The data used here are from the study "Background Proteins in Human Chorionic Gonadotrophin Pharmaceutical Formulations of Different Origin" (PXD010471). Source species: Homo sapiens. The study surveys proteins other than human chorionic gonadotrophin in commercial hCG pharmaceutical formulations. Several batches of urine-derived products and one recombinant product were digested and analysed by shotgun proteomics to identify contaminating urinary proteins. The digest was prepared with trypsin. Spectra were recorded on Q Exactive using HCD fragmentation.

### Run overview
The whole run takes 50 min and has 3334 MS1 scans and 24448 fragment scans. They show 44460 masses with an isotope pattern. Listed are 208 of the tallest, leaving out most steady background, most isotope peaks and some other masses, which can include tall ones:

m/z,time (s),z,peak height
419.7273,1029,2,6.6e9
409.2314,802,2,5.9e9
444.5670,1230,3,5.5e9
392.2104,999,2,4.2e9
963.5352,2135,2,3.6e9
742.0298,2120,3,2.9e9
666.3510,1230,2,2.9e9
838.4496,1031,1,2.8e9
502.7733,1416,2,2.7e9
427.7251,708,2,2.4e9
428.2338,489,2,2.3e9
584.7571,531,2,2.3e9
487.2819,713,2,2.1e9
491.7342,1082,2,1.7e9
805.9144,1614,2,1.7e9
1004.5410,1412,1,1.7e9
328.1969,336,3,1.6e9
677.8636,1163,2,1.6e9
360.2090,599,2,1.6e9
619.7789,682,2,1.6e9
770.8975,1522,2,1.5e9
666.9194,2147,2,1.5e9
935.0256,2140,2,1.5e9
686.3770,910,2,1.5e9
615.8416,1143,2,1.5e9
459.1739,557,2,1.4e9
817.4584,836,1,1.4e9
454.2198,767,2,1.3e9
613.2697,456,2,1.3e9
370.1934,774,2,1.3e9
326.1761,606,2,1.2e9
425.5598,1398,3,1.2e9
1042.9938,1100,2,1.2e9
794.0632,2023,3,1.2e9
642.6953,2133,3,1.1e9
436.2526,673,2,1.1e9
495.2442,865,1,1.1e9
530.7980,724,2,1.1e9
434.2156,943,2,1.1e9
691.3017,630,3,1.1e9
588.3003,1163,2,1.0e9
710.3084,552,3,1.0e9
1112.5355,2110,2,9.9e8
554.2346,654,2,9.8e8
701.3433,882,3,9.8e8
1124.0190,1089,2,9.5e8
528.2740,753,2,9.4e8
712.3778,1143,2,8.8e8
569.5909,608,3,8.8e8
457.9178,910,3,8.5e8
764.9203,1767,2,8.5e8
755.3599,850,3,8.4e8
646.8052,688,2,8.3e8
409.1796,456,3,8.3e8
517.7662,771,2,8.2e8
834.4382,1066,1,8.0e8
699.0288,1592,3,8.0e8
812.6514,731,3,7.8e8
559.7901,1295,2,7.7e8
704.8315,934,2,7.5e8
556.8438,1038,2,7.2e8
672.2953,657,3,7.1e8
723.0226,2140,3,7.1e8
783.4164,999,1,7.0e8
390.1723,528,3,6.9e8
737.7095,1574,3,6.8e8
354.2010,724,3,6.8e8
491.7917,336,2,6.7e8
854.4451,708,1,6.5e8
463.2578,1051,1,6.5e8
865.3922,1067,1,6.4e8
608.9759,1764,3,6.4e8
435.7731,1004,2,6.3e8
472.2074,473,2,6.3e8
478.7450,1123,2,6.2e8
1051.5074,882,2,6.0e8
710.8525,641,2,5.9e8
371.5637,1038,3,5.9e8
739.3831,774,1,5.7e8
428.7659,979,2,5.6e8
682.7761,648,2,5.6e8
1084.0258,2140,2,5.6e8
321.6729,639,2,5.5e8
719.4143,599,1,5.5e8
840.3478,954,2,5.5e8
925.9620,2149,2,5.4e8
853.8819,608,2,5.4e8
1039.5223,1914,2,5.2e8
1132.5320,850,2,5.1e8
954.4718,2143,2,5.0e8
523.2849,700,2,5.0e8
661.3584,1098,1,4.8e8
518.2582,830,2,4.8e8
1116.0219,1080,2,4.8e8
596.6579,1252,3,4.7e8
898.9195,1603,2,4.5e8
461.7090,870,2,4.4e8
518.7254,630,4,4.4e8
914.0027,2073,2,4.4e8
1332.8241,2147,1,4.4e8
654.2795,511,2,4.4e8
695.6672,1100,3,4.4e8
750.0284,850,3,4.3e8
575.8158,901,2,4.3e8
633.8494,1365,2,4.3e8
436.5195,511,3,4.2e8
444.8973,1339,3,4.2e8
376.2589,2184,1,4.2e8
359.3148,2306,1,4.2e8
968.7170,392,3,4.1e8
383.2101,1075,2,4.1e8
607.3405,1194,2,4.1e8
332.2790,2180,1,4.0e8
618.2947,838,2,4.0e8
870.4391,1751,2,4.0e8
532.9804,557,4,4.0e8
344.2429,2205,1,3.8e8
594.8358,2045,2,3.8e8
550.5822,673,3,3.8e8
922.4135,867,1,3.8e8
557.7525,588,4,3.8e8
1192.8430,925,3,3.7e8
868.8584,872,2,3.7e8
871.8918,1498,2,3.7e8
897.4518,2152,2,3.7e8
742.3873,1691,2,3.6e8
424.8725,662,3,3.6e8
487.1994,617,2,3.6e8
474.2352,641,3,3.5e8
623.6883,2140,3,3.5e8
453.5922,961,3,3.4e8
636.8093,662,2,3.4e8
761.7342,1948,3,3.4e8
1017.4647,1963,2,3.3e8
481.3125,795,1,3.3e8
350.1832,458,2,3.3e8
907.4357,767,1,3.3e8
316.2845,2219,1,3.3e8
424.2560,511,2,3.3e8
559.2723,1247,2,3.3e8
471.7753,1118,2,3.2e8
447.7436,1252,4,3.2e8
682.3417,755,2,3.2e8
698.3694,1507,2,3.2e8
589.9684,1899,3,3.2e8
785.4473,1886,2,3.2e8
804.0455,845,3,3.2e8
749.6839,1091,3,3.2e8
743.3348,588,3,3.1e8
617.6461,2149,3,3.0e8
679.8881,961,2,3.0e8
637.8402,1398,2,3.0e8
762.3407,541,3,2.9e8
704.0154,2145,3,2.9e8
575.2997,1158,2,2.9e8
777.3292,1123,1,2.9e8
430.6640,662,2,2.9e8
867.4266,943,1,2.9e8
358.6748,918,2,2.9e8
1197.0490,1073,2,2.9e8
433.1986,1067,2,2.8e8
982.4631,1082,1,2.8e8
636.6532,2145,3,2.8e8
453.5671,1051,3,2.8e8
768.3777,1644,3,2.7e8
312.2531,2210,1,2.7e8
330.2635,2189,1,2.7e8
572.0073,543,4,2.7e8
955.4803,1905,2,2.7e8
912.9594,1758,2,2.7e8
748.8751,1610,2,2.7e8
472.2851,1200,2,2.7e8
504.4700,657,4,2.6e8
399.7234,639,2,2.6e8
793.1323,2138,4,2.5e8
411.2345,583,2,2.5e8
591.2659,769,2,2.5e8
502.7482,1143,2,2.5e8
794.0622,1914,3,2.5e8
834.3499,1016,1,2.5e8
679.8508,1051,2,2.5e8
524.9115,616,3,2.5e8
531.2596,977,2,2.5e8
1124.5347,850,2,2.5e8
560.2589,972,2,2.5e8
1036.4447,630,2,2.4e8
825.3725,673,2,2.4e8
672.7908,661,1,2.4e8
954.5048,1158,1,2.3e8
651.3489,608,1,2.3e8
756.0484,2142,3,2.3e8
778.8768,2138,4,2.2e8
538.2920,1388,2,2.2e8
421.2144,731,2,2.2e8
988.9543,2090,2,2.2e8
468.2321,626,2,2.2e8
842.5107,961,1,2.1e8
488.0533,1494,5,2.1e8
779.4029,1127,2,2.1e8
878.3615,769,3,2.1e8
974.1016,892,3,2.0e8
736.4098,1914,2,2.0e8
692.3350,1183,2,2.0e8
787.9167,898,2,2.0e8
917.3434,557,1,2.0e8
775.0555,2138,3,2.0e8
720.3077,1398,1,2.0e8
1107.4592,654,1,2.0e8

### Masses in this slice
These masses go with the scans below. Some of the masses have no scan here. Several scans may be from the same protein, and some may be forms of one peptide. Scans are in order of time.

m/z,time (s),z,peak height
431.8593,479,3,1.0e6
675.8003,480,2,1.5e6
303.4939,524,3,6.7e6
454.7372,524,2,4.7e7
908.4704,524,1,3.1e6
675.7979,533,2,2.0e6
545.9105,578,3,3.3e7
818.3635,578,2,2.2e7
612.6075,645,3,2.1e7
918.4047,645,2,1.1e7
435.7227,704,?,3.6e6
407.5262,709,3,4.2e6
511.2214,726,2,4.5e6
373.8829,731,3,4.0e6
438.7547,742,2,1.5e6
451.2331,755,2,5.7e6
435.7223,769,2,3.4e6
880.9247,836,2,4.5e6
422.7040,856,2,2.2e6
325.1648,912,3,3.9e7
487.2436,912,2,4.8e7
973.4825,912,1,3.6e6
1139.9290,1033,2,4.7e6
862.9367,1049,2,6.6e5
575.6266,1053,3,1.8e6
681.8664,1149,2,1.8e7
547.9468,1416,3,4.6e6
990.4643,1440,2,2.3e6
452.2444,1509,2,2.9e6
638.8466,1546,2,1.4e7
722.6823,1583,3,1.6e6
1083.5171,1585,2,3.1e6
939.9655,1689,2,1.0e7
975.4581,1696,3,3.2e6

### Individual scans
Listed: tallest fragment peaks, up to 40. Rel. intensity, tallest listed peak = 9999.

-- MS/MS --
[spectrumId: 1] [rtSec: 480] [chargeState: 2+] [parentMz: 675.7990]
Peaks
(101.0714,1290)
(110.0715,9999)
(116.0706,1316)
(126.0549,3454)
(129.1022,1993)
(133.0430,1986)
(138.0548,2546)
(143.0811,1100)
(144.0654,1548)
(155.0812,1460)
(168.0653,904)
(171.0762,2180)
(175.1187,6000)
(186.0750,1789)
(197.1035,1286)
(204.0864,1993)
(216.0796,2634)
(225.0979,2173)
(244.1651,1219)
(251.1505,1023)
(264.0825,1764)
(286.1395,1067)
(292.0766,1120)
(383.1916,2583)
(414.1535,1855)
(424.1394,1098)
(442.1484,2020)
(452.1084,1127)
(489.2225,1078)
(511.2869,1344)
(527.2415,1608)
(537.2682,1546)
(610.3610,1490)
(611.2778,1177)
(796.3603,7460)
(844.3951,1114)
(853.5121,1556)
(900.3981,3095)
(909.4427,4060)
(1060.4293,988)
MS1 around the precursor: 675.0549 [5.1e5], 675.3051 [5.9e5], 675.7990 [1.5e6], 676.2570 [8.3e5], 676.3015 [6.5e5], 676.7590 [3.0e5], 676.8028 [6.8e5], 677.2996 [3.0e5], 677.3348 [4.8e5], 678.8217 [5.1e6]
Interpretation: GC[Carbamidomethyl]SHLGQSYADR [0.85]
Interpreted peaks:
110.0715	H immonium
796.3603	y7
175.1187	y1
909.4427	y8
442.1484	b4
133.0430	C(cam) immonium
414.1535	a4
101.0714	Q immonium
611.2778	y5
424.1394	b4-H2O

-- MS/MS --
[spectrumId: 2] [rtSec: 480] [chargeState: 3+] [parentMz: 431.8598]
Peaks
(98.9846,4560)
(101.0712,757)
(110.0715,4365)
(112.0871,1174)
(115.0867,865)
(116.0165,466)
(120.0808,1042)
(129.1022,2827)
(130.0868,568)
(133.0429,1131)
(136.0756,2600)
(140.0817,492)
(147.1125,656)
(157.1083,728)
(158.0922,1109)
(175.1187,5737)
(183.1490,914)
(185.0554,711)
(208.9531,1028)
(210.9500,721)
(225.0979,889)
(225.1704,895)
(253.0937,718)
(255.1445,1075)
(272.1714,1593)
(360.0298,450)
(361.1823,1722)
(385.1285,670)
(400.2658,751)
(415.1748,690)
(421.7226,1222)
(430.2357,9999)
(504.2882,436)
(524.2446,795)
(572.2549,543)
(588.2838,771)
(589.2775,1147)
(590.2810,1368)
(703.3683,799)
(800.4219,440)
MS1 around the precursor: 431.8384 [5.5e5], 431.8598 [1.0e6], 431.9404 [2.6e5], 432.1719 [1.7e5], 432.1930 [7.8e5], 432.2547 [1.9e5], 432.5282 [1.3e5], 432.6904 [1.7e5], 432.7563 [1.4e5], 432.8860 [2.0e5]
Interpretation: C[Carbamidomethyl]SHLGQSYADR [0.70]
Interpreted peaks:
175.1187	y1
110.0715	H immonium
136.0756	Y immonium
361.1823	y3
112.0871	R-NH3 immonium
133.0429	a1
158.0922	y1-NH3
524.2446	y4
101.0712	Q immonium
157.1083	y1-H2O
385.1285	b3

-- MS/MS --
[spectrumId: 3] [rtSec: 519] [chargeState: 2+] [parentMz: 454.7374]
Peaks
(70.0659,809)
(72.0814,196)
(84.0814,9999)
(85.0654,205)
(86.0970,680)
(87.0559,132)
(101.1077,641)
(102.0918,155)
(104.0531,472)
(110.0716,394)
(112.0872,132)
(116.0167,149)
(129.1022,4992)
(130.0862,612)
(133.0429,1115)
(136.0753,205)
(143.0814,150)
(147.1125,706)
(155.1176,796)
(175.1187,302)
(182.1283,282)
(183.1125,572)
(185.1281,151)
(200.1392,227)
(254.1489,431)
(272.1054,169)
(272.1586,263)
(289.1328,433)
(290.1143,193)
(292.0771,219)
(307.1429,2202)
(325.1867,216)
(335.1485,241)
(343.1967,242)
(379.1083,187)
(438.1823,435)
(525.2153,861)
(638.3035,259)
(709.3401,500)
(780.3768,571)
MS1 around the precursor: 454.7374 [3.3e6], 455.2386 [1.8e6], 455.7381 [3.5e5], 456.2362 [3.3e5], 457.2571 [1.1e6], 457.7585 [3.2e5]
Interpretation: KAALSMC[Carbamidomethyl]K [0.99]
Interpreted peaks:
84.0814	K-NH3 immonium
129.1022	y1-H2O
307.1429	y2
133.0429	C(cam) immonium
525.2153	y4
147.1125	y1
86.0970	L/I immonium
101.1077	a1
130.0862	y1-NH3
183.1125	b2-NH3
780.3768	y7
709.3401	y6
104.0531	M immonium
438.1823	y3
289.1328	y2-H2O
254.1489	b3-NH3
182.1283	b2-H2O
272.1586	int(ALS)
638.3035	y5
343.1967	int(AALS)
200.1392	b2
290.1143	y2-NH3
379.1083	int(SMC[Carbamidomethyl])

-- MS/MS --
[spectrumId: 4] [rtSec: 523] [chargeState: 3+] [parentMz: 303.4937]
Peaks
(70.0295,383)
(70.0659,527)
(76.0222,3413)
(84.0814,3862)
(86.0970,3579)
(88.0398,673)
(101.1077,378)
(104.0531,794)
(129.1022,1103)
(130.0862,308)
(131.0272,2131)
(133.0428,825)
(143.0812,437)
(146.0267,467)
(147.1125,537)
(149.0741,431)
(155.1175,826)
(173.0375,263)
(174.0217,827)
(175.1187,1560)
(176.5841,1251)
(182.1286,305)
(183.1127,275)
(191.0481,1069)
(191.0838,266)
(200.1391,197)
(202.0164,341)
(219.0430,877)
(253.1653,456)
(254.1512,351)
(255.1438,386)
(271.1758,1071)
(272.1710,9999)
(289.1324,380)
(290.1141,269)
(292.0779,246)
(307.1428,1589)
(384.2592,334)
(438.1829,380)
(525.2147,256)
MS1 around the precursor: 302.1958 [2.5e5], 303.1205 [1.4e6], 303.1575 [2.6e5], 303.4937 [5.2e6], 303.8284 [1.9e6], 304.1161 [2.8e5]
The same neutral mass as scan 3, at another charge and at about the same time. Shared peaks include that scan's b2, y1, y2, y3 and y4.
Interpretation: KAALSMC[Carbamidomethyl]K [0.99]
Interpreted peaks:
84.0814	K-NH3 immonium
86.0970	L/I immonium
307.1428	y2
129.1022	y1-H2O
271.1758	b3
133.0428	C(cam) immonium
104.0531	M immonium
147.1125	y1
253.1653	b3-H2O
289.1324	y2-H2O
438.1829	y3
101.1077	a1
254.1512	b3-NH3
384.2592	b4
130.0862	y1-NH3
182.1286	b2-H2O
183.1127	b2-NH3
290.1141	y2-NH3
525.2147	y4
200.1391	b2

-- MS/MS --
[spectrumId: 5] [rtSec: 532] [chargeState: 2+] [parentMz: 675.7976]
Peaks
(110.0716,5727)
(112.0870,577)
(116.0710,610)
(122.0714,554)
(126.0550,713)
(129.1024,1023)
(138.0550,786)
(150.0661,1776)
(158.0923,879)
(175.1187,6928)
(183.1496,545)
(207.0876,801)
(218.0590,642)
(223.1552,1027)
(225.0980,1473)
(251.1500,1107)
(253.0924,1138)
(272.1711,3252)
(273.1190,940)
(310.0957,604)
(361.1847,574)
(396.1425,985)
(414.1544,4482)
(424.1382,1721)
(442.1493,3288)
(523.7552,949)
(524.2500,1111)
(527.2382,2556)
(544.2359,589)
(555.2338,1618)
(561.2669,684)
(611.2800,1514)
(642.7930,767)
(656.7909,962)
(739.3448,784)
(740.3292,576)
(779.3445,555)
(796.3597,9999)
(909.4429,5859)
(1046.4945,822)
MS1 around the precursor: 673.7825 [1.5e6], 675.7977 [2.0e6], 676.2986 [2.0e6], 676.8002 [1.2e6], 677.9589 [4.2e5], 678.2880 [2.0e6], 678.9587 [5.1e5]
Same precursor as scan 1. The peaks in common include scan 1's b4, y1, y5, y7 and y8.
Interpretation: GC[Carbamidomethyl]SHLGQSYADR [0.99]
Interpreted peaks:
796.3597	y7
175.1187	y1
909.4429	y8
110.0716	H immonium
414.1544	a4
442.1493	b4
527.2382	a5
424.1382	b4-H2O
555.2338	b5
611.2800	y5
225.0980	int(SH)
524.2500	y4
251.1500	int(HL)
223.1552	int(HL-CO)
523.7552	y9^2+
273.1190	y2-NH3
158.0923	y1-NH3
1046.4945	y9
207.0876	int(SH-H2O)
739.3448	y6
218.0590	b2
112.0870	R-NH3 immonium
740.3292	b7
361.1847	y3
779.3445	y7-NH3

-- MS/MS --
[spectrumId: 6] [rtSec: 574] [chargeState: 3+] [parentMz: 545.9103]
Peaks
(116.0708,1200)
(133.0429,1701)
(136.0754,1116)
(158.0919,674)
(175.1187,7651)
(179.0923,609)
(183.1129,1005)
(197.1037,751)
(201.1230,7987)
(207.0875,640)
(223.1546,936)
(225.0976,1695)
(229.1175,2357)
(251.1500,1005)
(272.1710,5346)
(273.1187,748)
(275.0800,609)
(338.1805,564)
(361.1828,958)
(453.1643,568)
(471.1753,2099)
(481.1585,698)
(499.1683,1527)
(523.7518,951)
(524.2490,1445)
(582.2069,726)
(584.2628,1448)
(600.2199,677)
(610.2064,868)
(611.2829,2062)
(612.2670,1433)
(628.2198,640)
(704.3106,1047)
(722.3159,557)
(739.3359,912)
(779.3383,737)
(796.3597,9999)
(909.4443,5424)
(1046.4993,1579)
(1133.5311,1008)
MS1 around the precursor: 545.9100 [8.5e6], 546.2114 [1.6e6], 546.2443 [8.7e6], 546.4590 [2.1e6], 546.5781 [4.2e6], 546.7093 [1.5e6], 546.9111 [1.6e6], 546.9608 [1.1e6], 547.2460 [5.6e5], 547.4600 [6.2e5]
Compared with scan 1, the neutral mass is about 285.13 Da heavier. Recurring here: scan 1's y1, y5, y7 and y8.
Interpretation: VEGGC[Carbamidomethyl]SHLGQSYADR [0.99]
Interpreted peaks:
796.3597	y7
201.1230	a2
175.1187	y1
909.4443	y8
229.1175	b2
611.2829	y5
133.0429	C(cam) immonium
225.0976	int(SH)
1046.4993	y9
524.2490	y4
136.0754	Y immonium
704.3106	y13^2+
1133.5311	y10
251.1500	int(HL)
361.1828	y3
523.7518	y9^2+
223.1546	int(HL-CO)
739.3359	y6
197.1037	int(SH-CO)
273.1187	y2-NH3
779.3383	y7-NH3
158.0919	y1-NH3
207.0875	int(SH-H2O)
275.0800	int(GGC[Carbamidomethyl])
338.1805	int(SHL)
722.3159	y6-NH3

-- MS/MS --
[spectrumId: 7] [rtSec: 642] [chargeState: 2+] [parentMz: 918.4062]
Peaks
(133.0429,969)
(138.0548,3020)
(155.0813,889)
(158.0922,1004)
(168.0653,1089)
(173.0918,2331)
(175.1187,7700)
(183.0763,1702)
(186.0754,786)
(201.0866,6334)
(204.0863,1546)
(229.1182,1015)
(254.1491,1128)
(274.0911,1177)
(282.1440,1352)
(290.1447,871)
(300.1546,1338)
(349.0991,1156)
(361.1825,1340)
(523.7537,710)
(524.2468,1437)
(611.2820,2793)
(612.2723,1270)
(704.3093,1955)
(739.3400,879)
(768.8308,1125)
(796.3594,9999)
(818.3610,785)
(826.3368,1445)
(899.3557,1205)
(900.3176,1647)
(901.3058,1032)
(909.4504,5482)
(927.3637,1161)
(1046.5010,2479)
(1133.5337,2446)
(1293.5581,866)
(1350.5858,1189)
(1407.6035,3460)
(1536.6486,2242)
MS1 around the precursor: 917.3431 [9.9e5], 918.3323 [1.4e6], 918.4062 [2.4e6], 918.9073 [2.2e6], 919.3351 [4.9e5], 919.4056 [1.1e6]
Against scan 6, the neutral mass is about 200.09 Da heavier. Recurring here: scan 6's y5, y6, y7, y8, y9, y9^2+, y10 and y13^2+.
Interpretation: EAVEGGC[Carbamidomethyl]SHLGQSYADR [0.99]
Interpreted peaks:
796.3594	y7
175.1187	y1
201.0866	b2
909.4504	y8
1407.6035	y13
611.2820	y5
1046.5010	y9
1133.5337	y10
173.0918	a2
1536.6486	y14
704.3093	y13^2+
183.0763	b2-H2O
524.2468	y4
282.1440	b3-H2O
361.1825	y3
300.1546	b3
1350.5858	y12
927.3637	b9
768.8308	y14^2+
229.1182	int(VE)
158.0922	y1-NH3
133.0429	C(cam) immonium
739.3400	y6
290.1447	y2
1293.5581	y11
818.3610	y15^2+
523.7537	y9^2+

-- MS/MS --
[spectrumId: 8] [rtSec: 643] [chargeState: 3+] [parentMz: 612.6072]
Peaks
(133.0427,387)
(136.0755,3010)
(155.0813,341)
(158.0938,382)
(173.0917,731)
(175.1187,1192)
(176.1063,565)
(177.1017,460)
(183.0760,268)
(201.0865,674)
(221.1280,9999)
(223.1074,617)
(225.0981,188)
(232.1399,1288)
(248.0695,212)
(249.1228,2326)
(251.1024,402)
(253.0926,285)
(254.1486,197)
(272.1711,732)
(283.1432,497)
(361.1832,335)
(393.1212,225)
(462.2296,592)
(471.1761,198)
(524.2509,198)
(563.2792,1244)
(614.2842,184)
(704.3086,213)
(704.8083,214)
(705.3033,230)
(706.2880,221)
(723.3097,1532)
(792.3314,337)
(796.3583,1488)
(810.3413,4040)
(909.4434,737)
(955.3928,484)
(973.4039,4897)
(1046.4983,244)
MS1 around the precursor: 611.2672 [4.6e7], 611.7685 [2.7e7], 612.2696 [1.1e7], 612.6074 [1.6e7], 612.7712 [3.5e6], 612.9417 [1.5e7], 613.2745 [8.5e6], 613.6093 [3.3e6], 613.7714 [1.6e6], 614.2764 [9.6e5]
The same neutral mass as scan 7, in a different charge state and at about the same time. The peaks in common include that scan's b2, y1, y3, y4, y7, y8, y9 and y13^2+.
Interpretation: EAVEGGC[Carbamidomethyl]SHLGQSYADR [0.99]
Interpreted peaks:
136.0755	Y immonium
796.3583	y7
175.1187	y1
909.4434	y8
173.0917	a2
201.0865	b2
133.0427	C(cam) immonium
158.0938	y1-NH3
361.1832	y3
183.0760	b2-H2O
1046.4983	y9
704.8083	y13^2+ 13C
704.3086	y13^2+
524.2509	y4

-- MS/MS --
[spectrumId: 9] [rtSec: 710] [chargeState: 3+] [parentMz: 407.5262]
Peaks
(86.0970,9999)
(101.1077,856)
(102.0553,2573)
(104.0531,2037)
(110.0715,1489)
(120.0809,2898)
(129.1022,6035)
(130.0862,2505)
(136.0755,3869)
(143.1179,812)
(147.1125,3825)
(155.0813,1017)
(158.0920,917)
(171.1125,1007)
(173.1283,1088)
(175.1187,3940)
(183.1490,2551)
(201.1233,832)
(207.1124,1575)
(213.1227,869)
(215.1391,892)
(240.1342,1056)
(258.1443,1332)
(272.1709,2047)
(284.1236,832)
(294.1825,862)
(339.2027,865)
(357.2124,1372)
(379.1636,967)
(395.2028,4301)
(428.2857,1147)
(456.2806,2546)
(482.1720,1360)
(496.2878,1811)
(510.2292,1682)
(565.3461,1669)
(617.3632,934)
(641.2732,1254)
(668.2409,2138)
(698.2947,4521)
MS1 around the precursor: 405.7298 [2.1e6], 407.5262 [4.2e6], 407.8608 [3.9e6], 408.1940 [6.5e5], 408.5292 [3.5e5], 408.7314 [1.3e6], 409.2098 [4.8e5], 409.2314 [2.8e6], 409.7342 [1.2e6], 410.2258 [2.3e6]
Interpretation: KVEVPGECCEK [0.99]
Interpreted peaks:
129.1022	y1-H2O
147.1125	y1
102.0553	E immonium
456.2806	b4
130.0862	y1-NH3
668.2409	y6
357.2124	b3
482.1720	y4
258.1443	y2-H2O
428.2857	a4
379.1636	y3
339.2027	b3-H2O
101.1077	a1
284.1236	int(PGE)

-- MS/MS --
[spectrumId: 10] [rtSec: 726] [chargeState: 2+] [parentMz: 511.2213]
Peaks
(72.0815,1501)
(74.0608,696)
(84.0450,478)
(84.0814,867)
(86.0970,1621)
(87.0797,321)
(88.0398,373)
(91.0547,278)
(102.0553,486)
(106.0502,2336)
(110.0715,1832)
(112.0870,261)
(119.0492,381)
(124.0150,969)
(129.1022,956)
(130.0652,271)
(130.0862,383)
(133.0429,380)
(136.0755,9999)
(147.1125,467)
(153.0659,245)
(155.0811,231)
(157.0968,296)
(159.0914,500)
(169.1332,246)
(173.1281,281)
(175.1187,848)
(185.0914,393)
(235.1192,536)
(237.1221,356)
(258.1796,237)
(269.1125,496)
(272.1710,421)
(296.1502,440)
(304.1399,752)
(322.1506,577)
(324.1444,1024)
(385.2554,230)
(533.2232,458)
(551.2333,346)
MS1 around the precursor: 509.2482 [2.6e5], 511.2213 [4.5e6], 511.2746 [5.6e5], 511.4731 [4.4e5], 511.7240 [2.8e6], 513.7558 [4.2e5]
Interpretation: SPHWGSTYS [0.95]
Interpreted peaks:
136.0755	Y immonium
106.0502	y1
110.0715	H immonium
324.1444	int(HW)
304.1399	b3-H2O
74.0608	T immonium
322.1506	b3
235.1192	int(PH)
159.0914	W immonium
269.1125	y2
296.1502	int(HW-CO)
185.0914	b2
88.0398	y1-H2O
157.0968	a2

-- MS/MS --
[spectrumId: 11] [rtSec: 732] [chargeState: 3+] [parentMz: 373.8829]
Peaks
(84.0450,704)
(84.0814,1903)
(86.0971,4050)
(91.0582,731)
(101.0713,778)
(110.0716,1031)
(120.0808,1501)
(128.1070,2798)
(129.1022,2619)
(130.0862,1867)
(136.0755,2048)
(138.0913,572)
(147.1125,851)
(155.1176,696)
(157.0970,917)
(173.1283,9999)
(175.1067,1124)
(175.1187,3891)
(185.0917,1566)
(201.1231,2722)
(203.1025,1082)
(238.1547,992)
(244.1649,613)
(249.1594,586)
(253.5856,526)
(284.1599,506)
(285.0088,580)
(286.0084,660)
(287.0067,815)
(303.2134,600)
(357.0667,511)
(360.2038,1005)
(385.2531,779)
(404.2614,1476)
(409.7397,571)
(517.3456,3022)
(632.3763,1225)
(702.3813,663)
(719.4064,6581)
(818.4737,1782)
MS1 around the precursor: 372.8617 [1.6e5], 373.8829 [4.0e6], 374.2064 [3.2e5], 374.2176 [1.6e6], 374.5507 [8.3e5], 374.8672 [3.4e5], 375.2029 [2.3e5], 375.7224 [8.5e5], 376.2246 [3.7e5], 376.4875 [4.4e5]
Interpretation: VTTVSDLTKR [0.99]
Interpreted peaks:
173.1283	a2
719.4064	y6
86.0971	L/I immonium
175.1187	y1
517.3456	y4
201.1231	b2
84.0814	K-NH3 immonium
818.4737	y7
185.0917	int(TT-H2O)
404.2614	y3
632.3763	y5
175.1067	int(TT-CO)
203.1025	int(TT)
360.2038	y6^2+
702.3813	y6-NH3
303.2134	y2
409.7397	y7^2+
284.1599	b3-H2O

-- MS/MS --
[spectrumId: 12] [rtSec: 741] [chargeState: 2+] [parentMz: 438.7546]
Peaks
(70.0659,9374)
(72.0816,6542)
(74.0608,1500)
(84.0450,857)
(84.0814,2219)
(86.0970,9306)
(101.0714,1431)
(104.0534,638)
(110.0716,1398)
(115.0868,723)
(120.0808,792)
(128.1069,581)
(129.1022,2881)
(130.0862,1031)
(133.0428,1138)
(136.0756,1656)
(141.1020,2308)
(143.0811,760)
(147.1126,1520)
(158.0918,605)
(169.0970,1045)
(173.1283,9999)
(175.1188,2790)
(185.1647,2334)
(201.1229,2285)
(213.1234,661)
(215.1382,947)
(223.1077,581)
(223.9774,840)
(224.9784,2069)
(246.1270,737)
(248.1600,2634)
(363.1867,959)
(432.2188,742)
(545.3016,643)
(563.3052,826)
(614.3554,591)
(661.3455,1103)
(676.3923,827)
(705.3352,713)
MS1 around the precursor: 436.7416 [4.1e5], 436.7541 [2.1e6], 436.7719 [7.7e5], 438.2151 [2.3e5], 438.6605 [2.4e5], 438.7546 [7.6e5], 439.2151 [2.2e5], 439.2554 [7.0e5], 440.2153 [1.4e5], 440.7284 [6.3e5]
Interpretation: TVITVDTK [0.99]
Interpreted peaks:
173.1283	a2
86.0970	L/I immonium
72.0816	V immonium
129.1022	y1-H2O
248.1600	y2
201.1229	b2
84.0814	K-NH3 immonium
147.1126	y1
74.0608	a1
130.0862	y1-NH3
363.1867	y3
215.1382	int(IT)
676.3923	y6
563.3052	y5

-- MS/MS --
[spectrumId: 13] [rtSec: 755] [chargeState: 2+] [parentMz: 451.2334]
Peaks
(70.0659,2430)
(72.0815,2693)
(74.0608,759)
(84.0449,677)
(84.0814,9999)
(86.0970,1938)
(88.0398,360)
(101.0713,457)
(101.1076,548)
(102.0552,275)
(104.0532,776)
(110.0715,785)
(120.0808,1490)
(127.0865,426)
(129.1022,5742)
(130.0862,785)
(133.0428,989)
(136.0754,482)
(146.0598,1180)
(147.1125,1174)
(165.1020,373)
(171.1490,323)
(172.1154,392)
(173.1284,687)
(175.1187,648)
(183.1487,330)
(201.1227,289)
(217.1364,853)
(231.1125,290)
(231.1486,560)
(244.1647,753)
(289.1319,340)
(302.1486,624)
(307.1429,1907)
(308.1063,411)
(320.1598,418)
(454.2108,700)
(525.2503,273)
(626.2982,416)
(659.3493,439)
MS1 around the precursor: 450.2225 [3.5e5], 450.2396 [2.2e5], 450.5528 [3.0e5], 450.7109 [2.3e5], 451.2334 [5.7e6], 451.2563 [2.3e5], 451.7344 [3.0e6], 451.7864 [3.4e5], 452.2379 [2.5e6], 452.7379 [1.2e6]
Interpretation: KFTAFC[Carbamidomethyl]K [0.90]
Interpreted peaks:
84.0814	K-NH3 immonium
129.1022	y1-H2O
307.1429	y2
120.0808	F immonium
147.1125	y1
133.0428	C(cam) immonium
130.0862	y1-NH3
74.0608	T immonium
454.2108	y3
101.1076	a1
626.2982	y5
289.1319	y2-H2O
525.2503	y4

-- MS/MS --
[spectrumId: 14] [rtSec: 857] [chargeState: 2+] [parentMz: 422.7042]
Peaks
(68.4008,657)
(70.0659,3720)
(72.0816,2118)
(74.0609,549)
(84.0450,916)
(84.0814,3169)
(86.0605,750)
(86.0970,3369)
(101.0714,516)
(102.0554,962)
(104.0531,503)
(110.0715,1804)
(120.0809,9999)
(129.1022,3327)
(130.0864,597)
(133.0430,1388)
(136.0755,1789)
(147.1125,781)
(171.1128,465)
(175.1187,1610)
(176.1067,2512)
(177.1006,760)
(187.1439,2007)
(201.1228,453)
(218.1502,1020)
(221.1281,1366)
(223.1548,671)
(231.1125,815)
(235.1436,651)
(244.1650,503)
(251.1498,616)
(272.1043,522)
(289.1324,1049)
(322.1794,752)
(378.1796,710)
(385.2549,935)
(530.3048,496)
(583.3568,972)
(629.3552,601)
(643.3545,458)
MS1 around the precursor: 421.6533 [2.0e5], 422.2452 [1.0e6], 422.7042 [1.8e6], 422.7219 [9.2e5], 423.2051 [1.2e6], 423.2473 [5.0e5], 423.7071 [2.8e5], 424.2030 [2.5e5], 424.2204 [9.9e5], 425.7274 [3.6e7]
Interpretation: FTAFC[Carbamidomethyl]KA [0.25]
Interpreted peaks:
120.0809	F immonium
84.0814	K-NH3 immonium
133.0430	C(cam) immonium
221.1281	a2
218.1502	y2
231.1125	b2-H2O
378.1796	y3
74.0609	T immonium
201.1228	y2-NH3

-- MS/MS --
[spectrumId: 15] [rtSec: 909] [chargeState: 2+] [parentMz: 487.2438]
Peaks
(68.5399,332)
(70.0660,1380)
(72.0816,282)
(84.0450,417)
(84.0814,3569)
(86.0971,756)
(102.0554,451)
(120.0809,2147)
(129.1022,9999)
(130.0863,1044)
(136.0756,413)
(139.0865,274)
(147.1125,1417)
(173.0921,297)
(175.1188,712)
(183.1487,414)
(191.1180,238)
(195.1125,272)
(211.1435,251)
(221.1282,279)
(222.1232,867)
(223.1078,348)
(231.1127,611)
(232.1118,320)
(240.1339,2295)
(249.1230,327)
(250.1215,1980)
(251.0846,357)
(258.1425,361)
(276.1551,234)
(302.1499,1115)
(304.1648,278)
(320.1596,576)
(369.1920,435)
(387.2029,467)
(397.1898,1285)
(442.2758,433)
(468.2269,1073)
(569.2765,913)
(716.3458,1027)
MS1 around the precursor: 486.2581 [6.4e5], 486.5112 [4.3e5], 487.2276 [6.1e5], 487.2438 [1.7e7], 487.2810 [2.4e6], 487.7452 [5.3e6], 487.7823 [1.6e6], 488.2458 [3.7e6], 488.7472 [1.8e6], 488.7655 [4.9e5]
Interpretation: EKFTAFCK [0.99]
Interpreted peaks:
129.1022	y1-H2O
84.0814	K-NH3 immonium
240.1339	b2-H2O
120.0809	F immonium
250.1215	y2
147.1125	y1
397.1898	y3
302.1499	int(FTA-H2O)
468.2269	y4
130.0863	y1-NH3
716.3458	y6
569.2765	y5
320.1596	int(FTA)
387.2029	b3-H2O
102.0554	a1
84.0450	E-H2O immonium
258.1425	b2
232.1118	y2-H2O

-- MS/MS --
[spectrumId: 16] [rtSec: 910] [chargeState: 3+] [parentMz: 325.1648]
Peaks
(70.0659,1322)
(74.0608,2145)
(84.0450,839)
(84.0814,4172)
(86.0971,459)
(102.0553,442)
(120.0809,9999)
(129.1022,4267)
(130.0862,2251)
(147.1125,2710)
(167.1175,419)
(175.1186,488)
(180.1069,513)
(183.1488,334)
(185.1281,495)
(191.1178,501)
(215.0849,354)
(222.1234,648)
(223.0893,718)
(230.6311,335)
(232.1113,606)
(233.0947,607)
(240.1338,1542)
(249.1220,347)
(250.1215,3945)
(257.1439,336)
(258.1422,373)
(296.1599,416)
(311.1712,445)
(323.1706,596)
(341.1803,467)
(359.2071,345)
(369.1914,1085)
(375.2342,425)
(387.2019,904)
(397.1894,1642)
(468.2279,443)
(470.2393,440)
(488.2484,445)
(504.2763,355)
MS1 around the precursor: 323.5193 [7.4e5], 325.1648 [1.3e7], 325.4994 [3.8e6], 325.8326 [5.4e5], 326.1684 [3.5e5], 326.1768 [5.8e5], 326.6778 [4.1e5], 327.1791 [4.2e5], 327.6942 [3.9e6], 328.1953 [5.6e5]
The same neutral mass as scan 15, at another charge and at about the same time. The peaks in common include that scan's b2, y1, y2, y3 and y4.
Interpretation: EKFTAFCK [0.99]
Interpreted peaks:
120.0809	F immonium
129.1022	y1-H2O
84.0814	K-NH3 immonium
250.1215	y2
147.1125	y1
130.0862	y1-NH3
74.0608	y1^2+
397.1894	y3
240.1338	b2-H2O
387.2019	b3-H2O
84.0450	E-H2O immonium
233.0947	y2-NH3
232.1113	y2-H2O
488.2484	b4-H2O
468.2279	y4
102.0553	a1
258.1422	b2
249.1220	int(FT)

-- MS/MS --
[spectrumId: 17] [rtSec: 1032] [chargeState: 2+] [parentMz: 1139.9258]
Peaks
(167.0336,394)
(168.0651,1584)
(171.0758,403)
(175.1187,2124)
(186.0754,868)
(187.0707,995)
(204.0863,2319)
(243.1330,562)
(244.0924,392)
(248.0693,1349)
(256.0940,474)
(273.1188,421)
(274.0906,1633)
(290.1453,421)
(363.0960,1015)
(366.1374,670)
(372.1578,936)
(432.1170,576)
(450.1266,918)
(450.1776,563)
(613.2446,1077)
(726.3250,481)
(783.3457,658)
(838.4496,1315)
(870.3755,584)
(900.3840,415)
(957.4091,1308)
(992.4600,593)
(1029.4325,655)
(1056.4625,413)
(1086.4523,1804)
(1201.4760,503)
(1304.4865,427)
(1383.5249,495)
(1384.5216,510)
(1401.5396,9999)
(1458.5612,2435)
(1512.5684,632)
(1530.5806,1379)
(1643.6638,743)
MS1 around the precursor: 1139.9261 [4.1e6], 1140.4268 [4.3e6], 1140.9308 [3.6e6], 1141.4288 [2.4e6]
Interpretation: ESC[Carbamidomethyl]SDLEPC[Carbamidomethyl]DESSGLYC[Carbamidomethyl]DR [0.99]
Interpreted peaks:
1458.5612	y12
175.1187	y1
1086.4523	y9
957.4091	y8
613.2446	y4
363.0960	int(C[Carbamidomethyl]SD)
450.1266	int(SC[Carbamidomethyl]SD)
783.3457	y6
870.3755	y7
450.1776	y3
1201.4760	y10
726.3250	y5
273.1188	y2-NH3
290.1453	y2

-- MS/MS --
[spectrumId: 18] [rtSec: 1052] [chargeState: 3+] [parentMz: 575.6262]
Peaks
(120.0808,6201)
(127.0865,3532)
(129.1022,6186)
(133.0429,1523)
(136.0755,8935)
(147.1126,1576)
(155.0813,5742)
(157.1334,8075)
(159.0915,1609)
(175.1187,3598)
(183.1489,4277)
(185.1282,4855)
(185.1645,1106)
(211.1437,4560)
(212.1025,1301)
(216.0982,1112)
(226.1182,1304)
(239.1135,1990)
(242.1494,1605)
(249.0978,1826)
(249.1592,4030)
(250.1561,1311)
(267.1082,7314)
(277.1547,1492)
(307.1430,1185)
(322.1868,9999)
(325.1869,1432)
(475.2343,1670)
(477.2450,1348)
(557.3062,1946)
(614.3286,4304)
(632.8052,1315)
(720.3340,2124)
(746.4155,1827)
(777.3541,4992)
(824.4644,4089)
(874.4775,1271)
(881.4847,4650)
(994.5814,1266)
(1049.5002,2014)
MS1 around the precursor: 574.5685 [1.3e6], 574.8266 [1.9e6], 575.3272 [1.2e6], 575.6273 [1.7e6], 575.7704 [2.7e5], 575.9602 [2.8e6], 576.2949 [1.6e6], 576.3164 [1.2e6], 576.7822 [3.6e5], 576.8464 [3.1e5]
Interpretation: ALLYSQGSKGPGEDFR [0.90]
Interpreted peaks:
322.1868	y2
136.0755	Y immonium
157.1334	a2
120.0808	F immonium
777.3541	y7
185.1282	b2
175.1187	y1
720.3340	y6
1049.5002	y10
632.8052	y12^2+
212.1025	int(GPG)

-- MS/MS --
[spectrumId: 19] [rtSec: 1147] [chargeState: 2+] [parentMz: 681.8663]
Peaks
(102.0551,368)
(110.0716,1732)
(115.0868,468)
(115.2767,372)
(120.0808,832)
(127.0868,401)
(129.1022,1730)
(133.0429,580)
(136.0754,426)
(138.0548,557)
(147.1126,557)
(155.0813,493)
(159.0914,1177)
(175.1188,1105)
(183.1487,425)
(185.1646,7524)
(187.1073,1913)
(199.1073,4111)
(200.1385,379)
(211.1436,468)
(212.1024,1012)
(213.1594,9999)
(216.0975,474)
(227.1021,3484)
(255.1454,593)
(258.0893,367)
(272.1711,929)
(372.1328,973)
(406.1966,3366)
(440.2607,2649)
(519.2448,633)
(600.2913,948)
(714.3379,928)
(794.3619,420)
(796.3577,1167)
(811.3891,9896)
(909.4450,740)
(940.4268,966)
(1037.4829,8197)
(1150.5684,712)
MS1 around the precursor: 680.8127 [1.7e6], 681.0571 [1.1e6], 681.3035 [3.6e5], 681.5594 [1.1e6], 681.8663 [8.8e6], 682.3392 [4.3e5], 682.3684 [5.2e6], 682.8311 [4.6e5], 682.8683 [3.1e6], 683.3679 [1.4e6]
Interpretation: VLLPEPNC[Carbamidomethyl]PAPR [0.99]
Interpreted peaks:
213.1594	b2
811.3891	y7
1037.4829	y9
185.1646	a2
199.1073	int(PE-CO)
227.1021	int(PE)
406.1966	y7^2+
440.2607	y4
175.1188	y1
212.1024	int(PN)
372.1328	int(PNC[Carbamidomethyl])
940.4268	y8
600.2913	y5
272.1711	y2
714.3379	y6
1150.5684	y10
519.2448	y9^2+
255.1454	y2-NH3
133.0429	C(cam) immonium
211.1436	int(LP)
183.1487	int(LP-CO)
794.3619	y7-NH3
102.0551	E immonium
258.0893	int(C[Carbamidomethyl]P)

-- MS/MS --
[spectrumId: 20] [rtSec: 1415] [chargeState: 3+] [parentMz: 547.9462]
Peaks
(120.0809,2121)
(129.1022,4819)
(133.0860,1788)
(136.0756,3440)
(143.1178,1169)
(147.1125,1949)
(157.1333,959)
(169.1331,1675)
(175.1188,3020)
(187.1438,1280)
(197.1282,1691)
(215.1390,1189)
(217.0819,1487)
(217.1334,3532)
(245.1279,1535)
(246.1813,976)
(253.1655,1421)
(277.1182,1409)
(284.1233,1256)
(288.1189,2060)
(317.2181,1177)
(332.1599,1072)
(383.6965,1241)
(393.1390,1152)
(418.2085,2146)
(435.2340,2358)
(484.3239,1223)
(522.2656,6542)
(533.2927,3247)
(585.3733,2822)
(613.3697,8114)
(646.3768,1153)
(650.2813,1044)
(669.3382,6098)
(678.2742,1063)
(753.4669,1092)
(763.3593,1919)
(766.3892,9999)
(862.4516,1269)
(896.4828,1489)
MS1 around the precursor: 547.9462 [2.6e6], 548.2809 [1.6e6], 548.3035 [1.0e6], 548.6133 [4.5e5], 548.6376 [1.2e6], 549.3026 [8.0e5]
Interpretation: IKYGGDEIPFSPYR [0.90]
Interpreted peaks:
766.3892	y6
522.2656	y4
669.3382	y5
217.1334	int(PF-CO)
136.0756	Y immonium
175.1188	y1
435.2340	y3
418.2085	y3-NH3
120.0809	F immonium
763.3593	b7
245.1279	int(PF)
862.4516	y7-NH3
383.6965	y6^2+
393.1390	int(YGGD)
332.1599	int(PFS)

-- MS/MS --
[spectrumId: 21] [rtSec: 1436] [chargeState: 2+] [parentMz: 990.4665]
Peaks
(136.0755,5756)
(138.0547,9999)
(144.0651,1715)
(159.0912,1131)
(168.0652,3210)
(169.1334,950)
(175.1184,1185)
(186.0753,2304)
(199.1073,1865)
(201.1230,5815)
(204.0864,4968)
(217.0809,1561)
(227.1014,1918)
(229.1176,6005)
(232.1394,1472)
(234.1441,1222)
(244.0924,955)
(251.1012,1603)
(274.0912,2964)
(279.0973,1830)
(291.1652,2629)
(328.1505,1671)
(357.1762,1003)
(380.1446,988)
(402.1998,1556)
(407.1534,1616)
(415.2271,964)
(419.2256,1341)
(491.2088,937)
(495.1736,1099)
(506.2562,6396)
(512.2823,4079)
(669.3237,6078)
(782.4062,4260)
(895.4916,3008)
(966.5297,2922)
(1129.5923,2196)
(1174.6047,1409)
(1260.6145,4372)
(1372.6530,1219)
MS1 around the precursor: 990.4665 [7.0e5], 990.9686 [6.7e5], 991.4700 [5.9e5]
Interpretation: VETDYDQYALLYSQGSK [0.99]
Interpreted peaks:
506.2562	y5
669.3237	y6
229.1176	b2
201.1230	a2
136.0755	Y immonium
782.4062	y7
895.4916	y8
966.5297	y9
291.1652	y3
1129.5923	y10
279.0973	int(DY)
407.1534	int(YDQ)
251.1012	int(YS)
217.0809	int(TD)
402.1998	y4-NH3
419.2256	y4
234.1441	y2
1372.6530	y12
495.1736	int(TDYD)
380.1446	int(TDY)
244.0924	int(DQ)

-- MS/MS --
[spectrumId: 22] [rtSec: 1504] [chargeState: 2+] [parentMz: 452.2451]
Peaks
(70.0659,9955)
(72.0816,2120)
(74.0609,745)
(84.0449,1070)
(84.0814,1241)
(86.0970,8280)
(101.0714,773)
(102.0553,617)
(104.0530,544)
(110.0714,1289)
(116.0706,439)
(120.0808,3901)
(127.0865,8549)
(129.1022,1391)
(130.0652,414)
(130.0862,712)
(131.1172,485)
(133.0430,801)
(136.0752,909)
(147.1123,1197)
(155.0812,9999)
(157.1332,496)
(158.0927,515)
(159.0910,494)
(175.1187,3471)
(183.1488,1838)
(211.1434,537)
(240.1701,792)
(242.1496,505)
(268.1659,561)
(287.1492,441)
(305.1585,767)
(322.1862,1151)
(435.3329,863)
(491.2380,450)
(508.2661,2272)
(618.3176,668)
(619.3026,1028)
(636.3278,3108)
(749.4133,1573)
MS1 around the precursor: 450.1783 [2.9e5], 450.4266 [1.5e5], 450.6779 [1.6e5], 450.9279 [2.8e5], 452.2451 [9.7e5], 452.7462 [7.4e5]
Interpretation: GPIQWFR [0.99]
Interpreted peaks:
155.0812	b2
70.0659	P immonium
127.0865	a2
86.0970	L/I immonium
120.0808	F immonium
175.1187	y1
636.3278	y4
508.2661	y3
183.1488	int(PI-CO)
749.4133	y5
322.1862	y2
84.0449	Q-NH3 immonium
619.3026	y4-NH3
240.1701	a3
101.0714	Q immonium
305.1585	y2-NH3
618.3176	y4-H2O
268.1659	b3
211.1434	int(PI)
158.0927	y1-NH3
242.1496	int(IQ)
159.0910	W immonium
491.2380	y3-NH3

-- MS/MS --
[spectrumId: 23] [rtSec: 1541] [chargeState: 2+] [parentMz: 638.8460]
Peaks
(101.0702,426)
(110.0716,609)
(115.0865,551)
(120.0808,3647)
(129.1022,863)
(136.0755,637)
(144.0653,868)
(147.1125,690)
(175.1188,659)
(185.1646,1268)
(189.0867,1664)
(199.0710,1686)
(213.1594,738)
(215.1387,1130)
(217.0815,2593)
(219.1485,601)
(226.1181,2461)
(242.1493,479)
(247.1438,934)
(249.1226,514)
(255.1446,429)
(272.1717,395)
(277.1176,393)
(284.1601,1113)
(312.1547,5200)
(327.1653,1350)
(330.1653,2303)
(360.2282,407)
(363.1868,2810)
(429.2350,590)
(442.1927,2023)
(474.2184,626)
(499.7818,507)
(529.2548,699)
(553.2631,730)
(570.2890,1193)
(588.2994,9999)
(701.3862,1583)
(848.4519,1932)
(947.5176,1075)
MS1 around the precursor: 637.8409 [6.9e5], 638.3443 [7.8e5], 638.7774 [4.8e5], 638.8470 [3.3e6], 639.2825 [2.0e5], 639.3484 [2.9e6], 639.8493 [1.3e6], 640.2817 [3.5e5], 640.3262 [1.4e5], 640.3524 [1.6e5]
Interpretation: DTIVFLPQTDK [0.99]
Interpreted peaks:
588.2994	y5
312.1547	b3-H2O
120.0808	F immonium
363.1868	y3
217.0815	b2
226.1181	int(PQ)
330.1653	b3
442.1927	int(PQTD)
848.4519	y7
199.0710	b2-H2O
189.0867	a2
701.3862	y6
327.1653	int(PQT)
185.1646	int(IV-CO)
570.2890	y5-H2O
215.1387	int(TI)
947.5176	y8
247.1438	int(VF)
129.1022	y1-H2O
213.1594	int(IV)
147.1125	y1
474.2184	y4-NH3
219.1485	int(VF-CO)
429.2350	b4
101.0702	Q immonium
360.2282	int(IVF)

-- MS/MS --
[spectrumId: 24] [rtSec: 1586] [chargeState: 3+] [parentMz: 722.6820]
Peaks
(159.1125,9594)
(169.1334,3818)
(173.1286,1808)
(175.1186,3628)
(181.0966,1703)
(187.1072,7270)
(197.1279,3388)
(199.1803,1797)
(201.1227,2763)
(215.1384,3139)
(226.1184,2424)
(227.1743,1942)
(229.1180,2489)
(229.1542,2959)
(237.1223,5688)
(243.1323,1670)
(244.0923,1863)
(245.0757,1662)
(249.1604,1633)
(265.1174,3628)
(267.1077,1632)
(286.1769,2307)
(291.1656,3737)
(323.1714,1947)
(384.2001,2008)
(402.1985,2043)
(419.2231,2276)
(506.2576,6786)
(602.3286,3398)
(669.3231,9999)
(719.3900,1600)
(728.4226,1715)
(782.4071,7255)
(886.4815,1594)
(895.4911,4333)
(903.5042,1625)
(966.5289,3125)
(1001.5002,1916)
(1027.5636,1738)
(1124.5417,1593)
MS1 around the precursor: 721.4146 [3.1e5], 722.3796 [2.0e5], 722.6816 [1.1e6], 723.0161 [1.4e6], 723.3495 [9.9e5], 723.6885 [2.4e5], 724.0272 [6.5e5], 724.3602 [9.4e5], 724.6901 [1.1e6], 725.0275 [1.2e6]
Relative to scan 21, the neutral mass is about 186.11 Da heavier. The peaks in common include that scan's y3, y4, y5, y6, y7, y8 and y9.
Interpretation: SVVETDYDQYALLYSQGSK [0.99]
Interpreted peaks:
669.3231	y6
159.1125	a2
187.1072	b2
782.4071	y7
506.2576	y5
895.4911	y8
291.1656	y3
966.5289	y9
201.1227	int(VE-CO)
229.1180	int(VE)
286.1769	b3
419.2231	y4
402.1985	y4-NH3
227.1743	int(LL)
244.0923	int(DQ)
199.1803	int(LL-CO)

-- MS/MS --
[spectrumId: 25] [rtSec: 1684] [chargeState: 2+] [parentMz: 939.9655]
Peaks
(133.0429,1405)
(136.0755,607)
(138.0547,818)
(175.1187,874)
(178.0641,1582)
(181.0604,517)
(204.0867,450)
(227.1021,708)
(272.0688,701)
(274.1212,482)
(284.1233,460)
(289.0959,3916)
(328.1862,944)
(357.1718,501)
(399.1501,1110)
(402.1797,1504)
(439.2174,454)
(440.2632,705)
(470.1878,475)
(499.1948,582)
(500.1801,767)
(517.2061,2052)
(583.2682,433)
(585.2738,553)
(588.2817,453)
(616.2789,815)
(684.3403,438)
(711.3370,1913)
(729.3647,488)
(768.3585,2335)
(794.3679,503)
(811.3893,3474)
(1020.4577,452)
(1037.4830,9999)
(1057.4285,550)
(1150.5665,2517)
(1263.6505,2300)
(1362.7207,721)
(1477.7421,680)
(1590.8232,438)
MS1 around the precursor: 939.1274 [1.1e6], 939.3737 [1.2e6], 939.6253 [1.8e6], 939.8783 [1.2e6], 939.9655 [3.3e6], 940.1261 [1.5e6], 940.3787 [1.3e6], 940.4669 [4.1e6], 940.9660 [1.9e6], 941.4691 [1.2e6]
Relative to scan 19, the neutral mass is about 516.20 Da heavier. The peaks in common include that scan's y1, y4, y7, y9 and y10. Moved by the same mass: scan 19's b2 to 729.3647 (b6 here).
Interpretation: C[Carbamidomethyl]QLDVLLPEPNC[Carbamidomethyl]PAPR [0.99]
Interpreted peaks:
1037.4830	y9
289.0959	b2
811.3893	y7
1150.5665	y10
1263.6505	y11
517.2061	b4
402.1797	b3
133.0429	a1
328.1862	int(LDV)
175.1187	y1
616.2789	b5
500.1801	b4-NH3
1362.7207	y12
227.1021	int(PE)
440.2632	y4
272.0688	b2-NH3
1477.7421	y13
499.1948	b4-H2O
794.3679	y7-NH3
729.3647	b6
588.2817	a5
1020.4577	y9-NH3
1590.8232	y14
583.2682	y5-NH3

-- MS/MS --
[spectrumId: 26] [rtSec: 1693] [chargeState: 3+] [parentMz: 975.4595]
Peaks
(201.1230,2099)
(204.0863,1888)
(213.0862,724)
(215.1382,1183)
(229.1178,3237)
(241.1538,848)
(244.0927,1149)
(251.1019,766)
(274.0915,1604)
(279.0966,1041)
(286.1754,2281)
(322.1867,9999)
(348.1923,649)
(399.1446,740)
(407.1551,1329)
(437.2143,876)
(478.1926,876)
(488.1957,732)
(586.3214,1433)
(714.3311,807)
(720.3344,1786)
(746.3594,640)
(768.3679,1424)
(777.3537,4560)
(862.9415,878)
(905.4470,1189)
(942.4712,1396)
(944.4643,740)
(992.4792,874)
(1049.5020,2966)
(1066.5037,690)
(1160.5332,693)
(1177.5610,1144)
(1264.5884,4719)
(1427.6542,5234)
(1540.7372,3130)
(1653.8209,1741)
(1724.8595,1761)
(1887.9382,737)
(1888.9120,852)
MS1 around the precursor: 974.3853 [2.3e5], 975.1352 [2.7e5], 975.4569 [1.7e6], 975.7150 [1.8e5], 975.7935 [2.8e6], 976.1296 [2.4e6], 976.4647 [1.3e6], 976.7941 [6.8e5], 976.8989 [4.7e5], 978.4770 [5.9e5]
Against scan 24, the neutral mass is about 758.33 Da heavier. The peaks in common include scan 24's b3. Moved by the same mass: that scan's y3 to 1049.5020 (y10 here), y4 to 1177.5610 (y11 here), y5 to 1264.5884 (y12 here), y6 to 1427.6542 (y13 here), y7 to 1540.7372 (y14 here).
Interpretation: SVVETDYDQYALLYSQGSKGPGEDFR [0.99]
Interpreted peaks:
322.1867	y2
1427.6542	y13
1264.5884	y12
777.3537	y7
229.1178	int(VE)
1540.7372	y14
1049.5020	y10
286.1754	b3
201.1230	int(VE-CO)
720.3344	y6
1724.8595	y16
1653.8209	y15
407.1551	int(YDQ)
905.4470	y8
244.0927	int(DQ)
1177.5610	y11
279.0966	int(DY)
862.9415	y16^2+
437.2143	y3
478.1926	int(DQYA)
992.4792	y9
714.3311	y13^2+
251.1019	int(YS)
944.4643	y17^2+
1887.9382	y17
1160.5332	y11-NH3
348.1923	int(YAL)

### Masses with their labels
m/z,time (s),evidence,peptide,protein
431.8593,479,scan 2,C[Carbamidomethyl]SHLGQSYADR (uncertain),"COL3A1, if the peptide is right"
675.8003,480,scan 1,GC[Carbamidomethyl]SHLGQSYADR,COL3A1
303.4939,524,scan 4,KAALSMC[Carbamidomethyl]K,PTGDS
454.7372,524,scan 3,KAALSMC[Carbamidomethyl]K,PTGDS
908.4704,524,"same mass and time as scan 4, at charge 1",KAALSMC[Carbamidomethyl]K,PTGDS
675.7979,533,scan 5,GC[Carbamidomethyl]SHLGQSYADR,COL3A1
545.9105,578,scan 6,VEGGC[Carbamidomethyl]SHLGQSYADR,COL3A1
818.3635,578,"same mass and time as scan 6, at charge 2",VEGGC[Carbamidomethyl]SHLGQSYADR,COL3A1
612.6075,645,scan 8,EAVEGGC[Carbamidomethyl]SHLGQSYADR,COL3A1
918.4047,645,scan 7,EAVEGGC[Carbamidomethyl]SHLGQSYADR,COL3A1
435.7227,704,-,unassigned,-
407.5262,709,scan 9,KVEVPGECCEK,CCN3
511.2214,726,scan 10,SPHWGSTYS,PTGDS
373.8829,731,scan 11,VTTVSDLTKR,SIRPA (or a close relative)
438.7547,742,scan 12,TVITVDTK,FLNA
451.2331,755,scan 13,KFTAFC[Carbamidomethyl]K,PTGDS
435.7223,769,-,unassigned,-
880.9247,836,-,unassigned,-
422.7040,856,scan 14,FTAFC[Carbamidomethyl]KA (only a guess),"PTGDS, if the peptide is right"
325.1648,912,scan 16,EKFTAFCK,PTGDS
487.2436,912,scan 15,EKFTAFCK,PTGDS
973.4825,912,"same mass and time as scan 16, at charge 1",EKFTAFCK,PTGDS
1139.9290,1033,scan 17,ESC[Carbamidomethyl]SDLEPC[Carbamidomethyl]DESSGLYC[Carbamidomethyl]DR,CCN3
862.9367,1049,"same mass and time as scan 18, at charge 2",ALLYSQGSKGPGEDFR,PTGDS
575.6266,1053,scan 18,ALLYSQGSKGPGEDFR,PTGDS
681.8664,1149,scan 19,VLLPEPNC[Carbamidomethyl]PAPR,CCN3
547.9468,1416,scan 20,IKYGGDEIPFSPYR,FLNA
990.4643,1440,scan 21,VETDYDQYALLYSQGSK,PTGDS
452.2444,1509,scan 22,GPIQWFR,SIRPA (or a close relative)
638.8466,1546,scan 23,DTIVFLPQTDK,PTGDS
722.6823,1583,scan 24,SVVETDYDQYALLYSQGSK,PTGDS
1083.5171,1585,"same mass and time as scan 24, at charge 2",SVVETDYDQYALLYSQGSK,PTGDS
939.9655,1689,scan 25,C[Carbamidomethyl]QLDVLLPEPNC[Carbamidomethyl]PAPR,CCN3
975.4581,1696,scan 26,SVVETDYDQYALLYSQGSKGPGEDFR,PTGDS

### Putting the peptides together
- Scans 1, 5, 6, 7 and 8: 3 peptides of Collagen alpha-1(III) chain (COL3A1, P02461). These scans cover residues 26-42 of its 1466 residues. Scan 2 may belong here too.
- Scans 3, 4, 10, 13, 15, 16, 18, 21, 23, 24 and 26: 9 peptides of Prostaglandin-H2 D-isomerase (PTGDS, P41222). These scans cover residues 59-66, 109-117, 119-144, 161-168 and 175-185 of its 190 residues. Scan 14 may belong here too.
- Scans 9, 17, 19 and 25: 4 peptides of CCN family member 3 (CCN3, P48745). These scans cover residues 73-91 and 144-170 of its 357 residues.
- Scans 11 and 22: 2 peptides of Tyrosine-protein phosphatase non-receptor type substrate 1 (SIRPA, P78324). These scans cover residues 64-70 and 90-99 of its 504 residues. Each could also come from a close relative.
- Scans 12 and 20: 2 peptides of Filamin-A (FLNA, P21333). These scans cover residues 1620-1633 and 1670-1677 of its 2647 residues.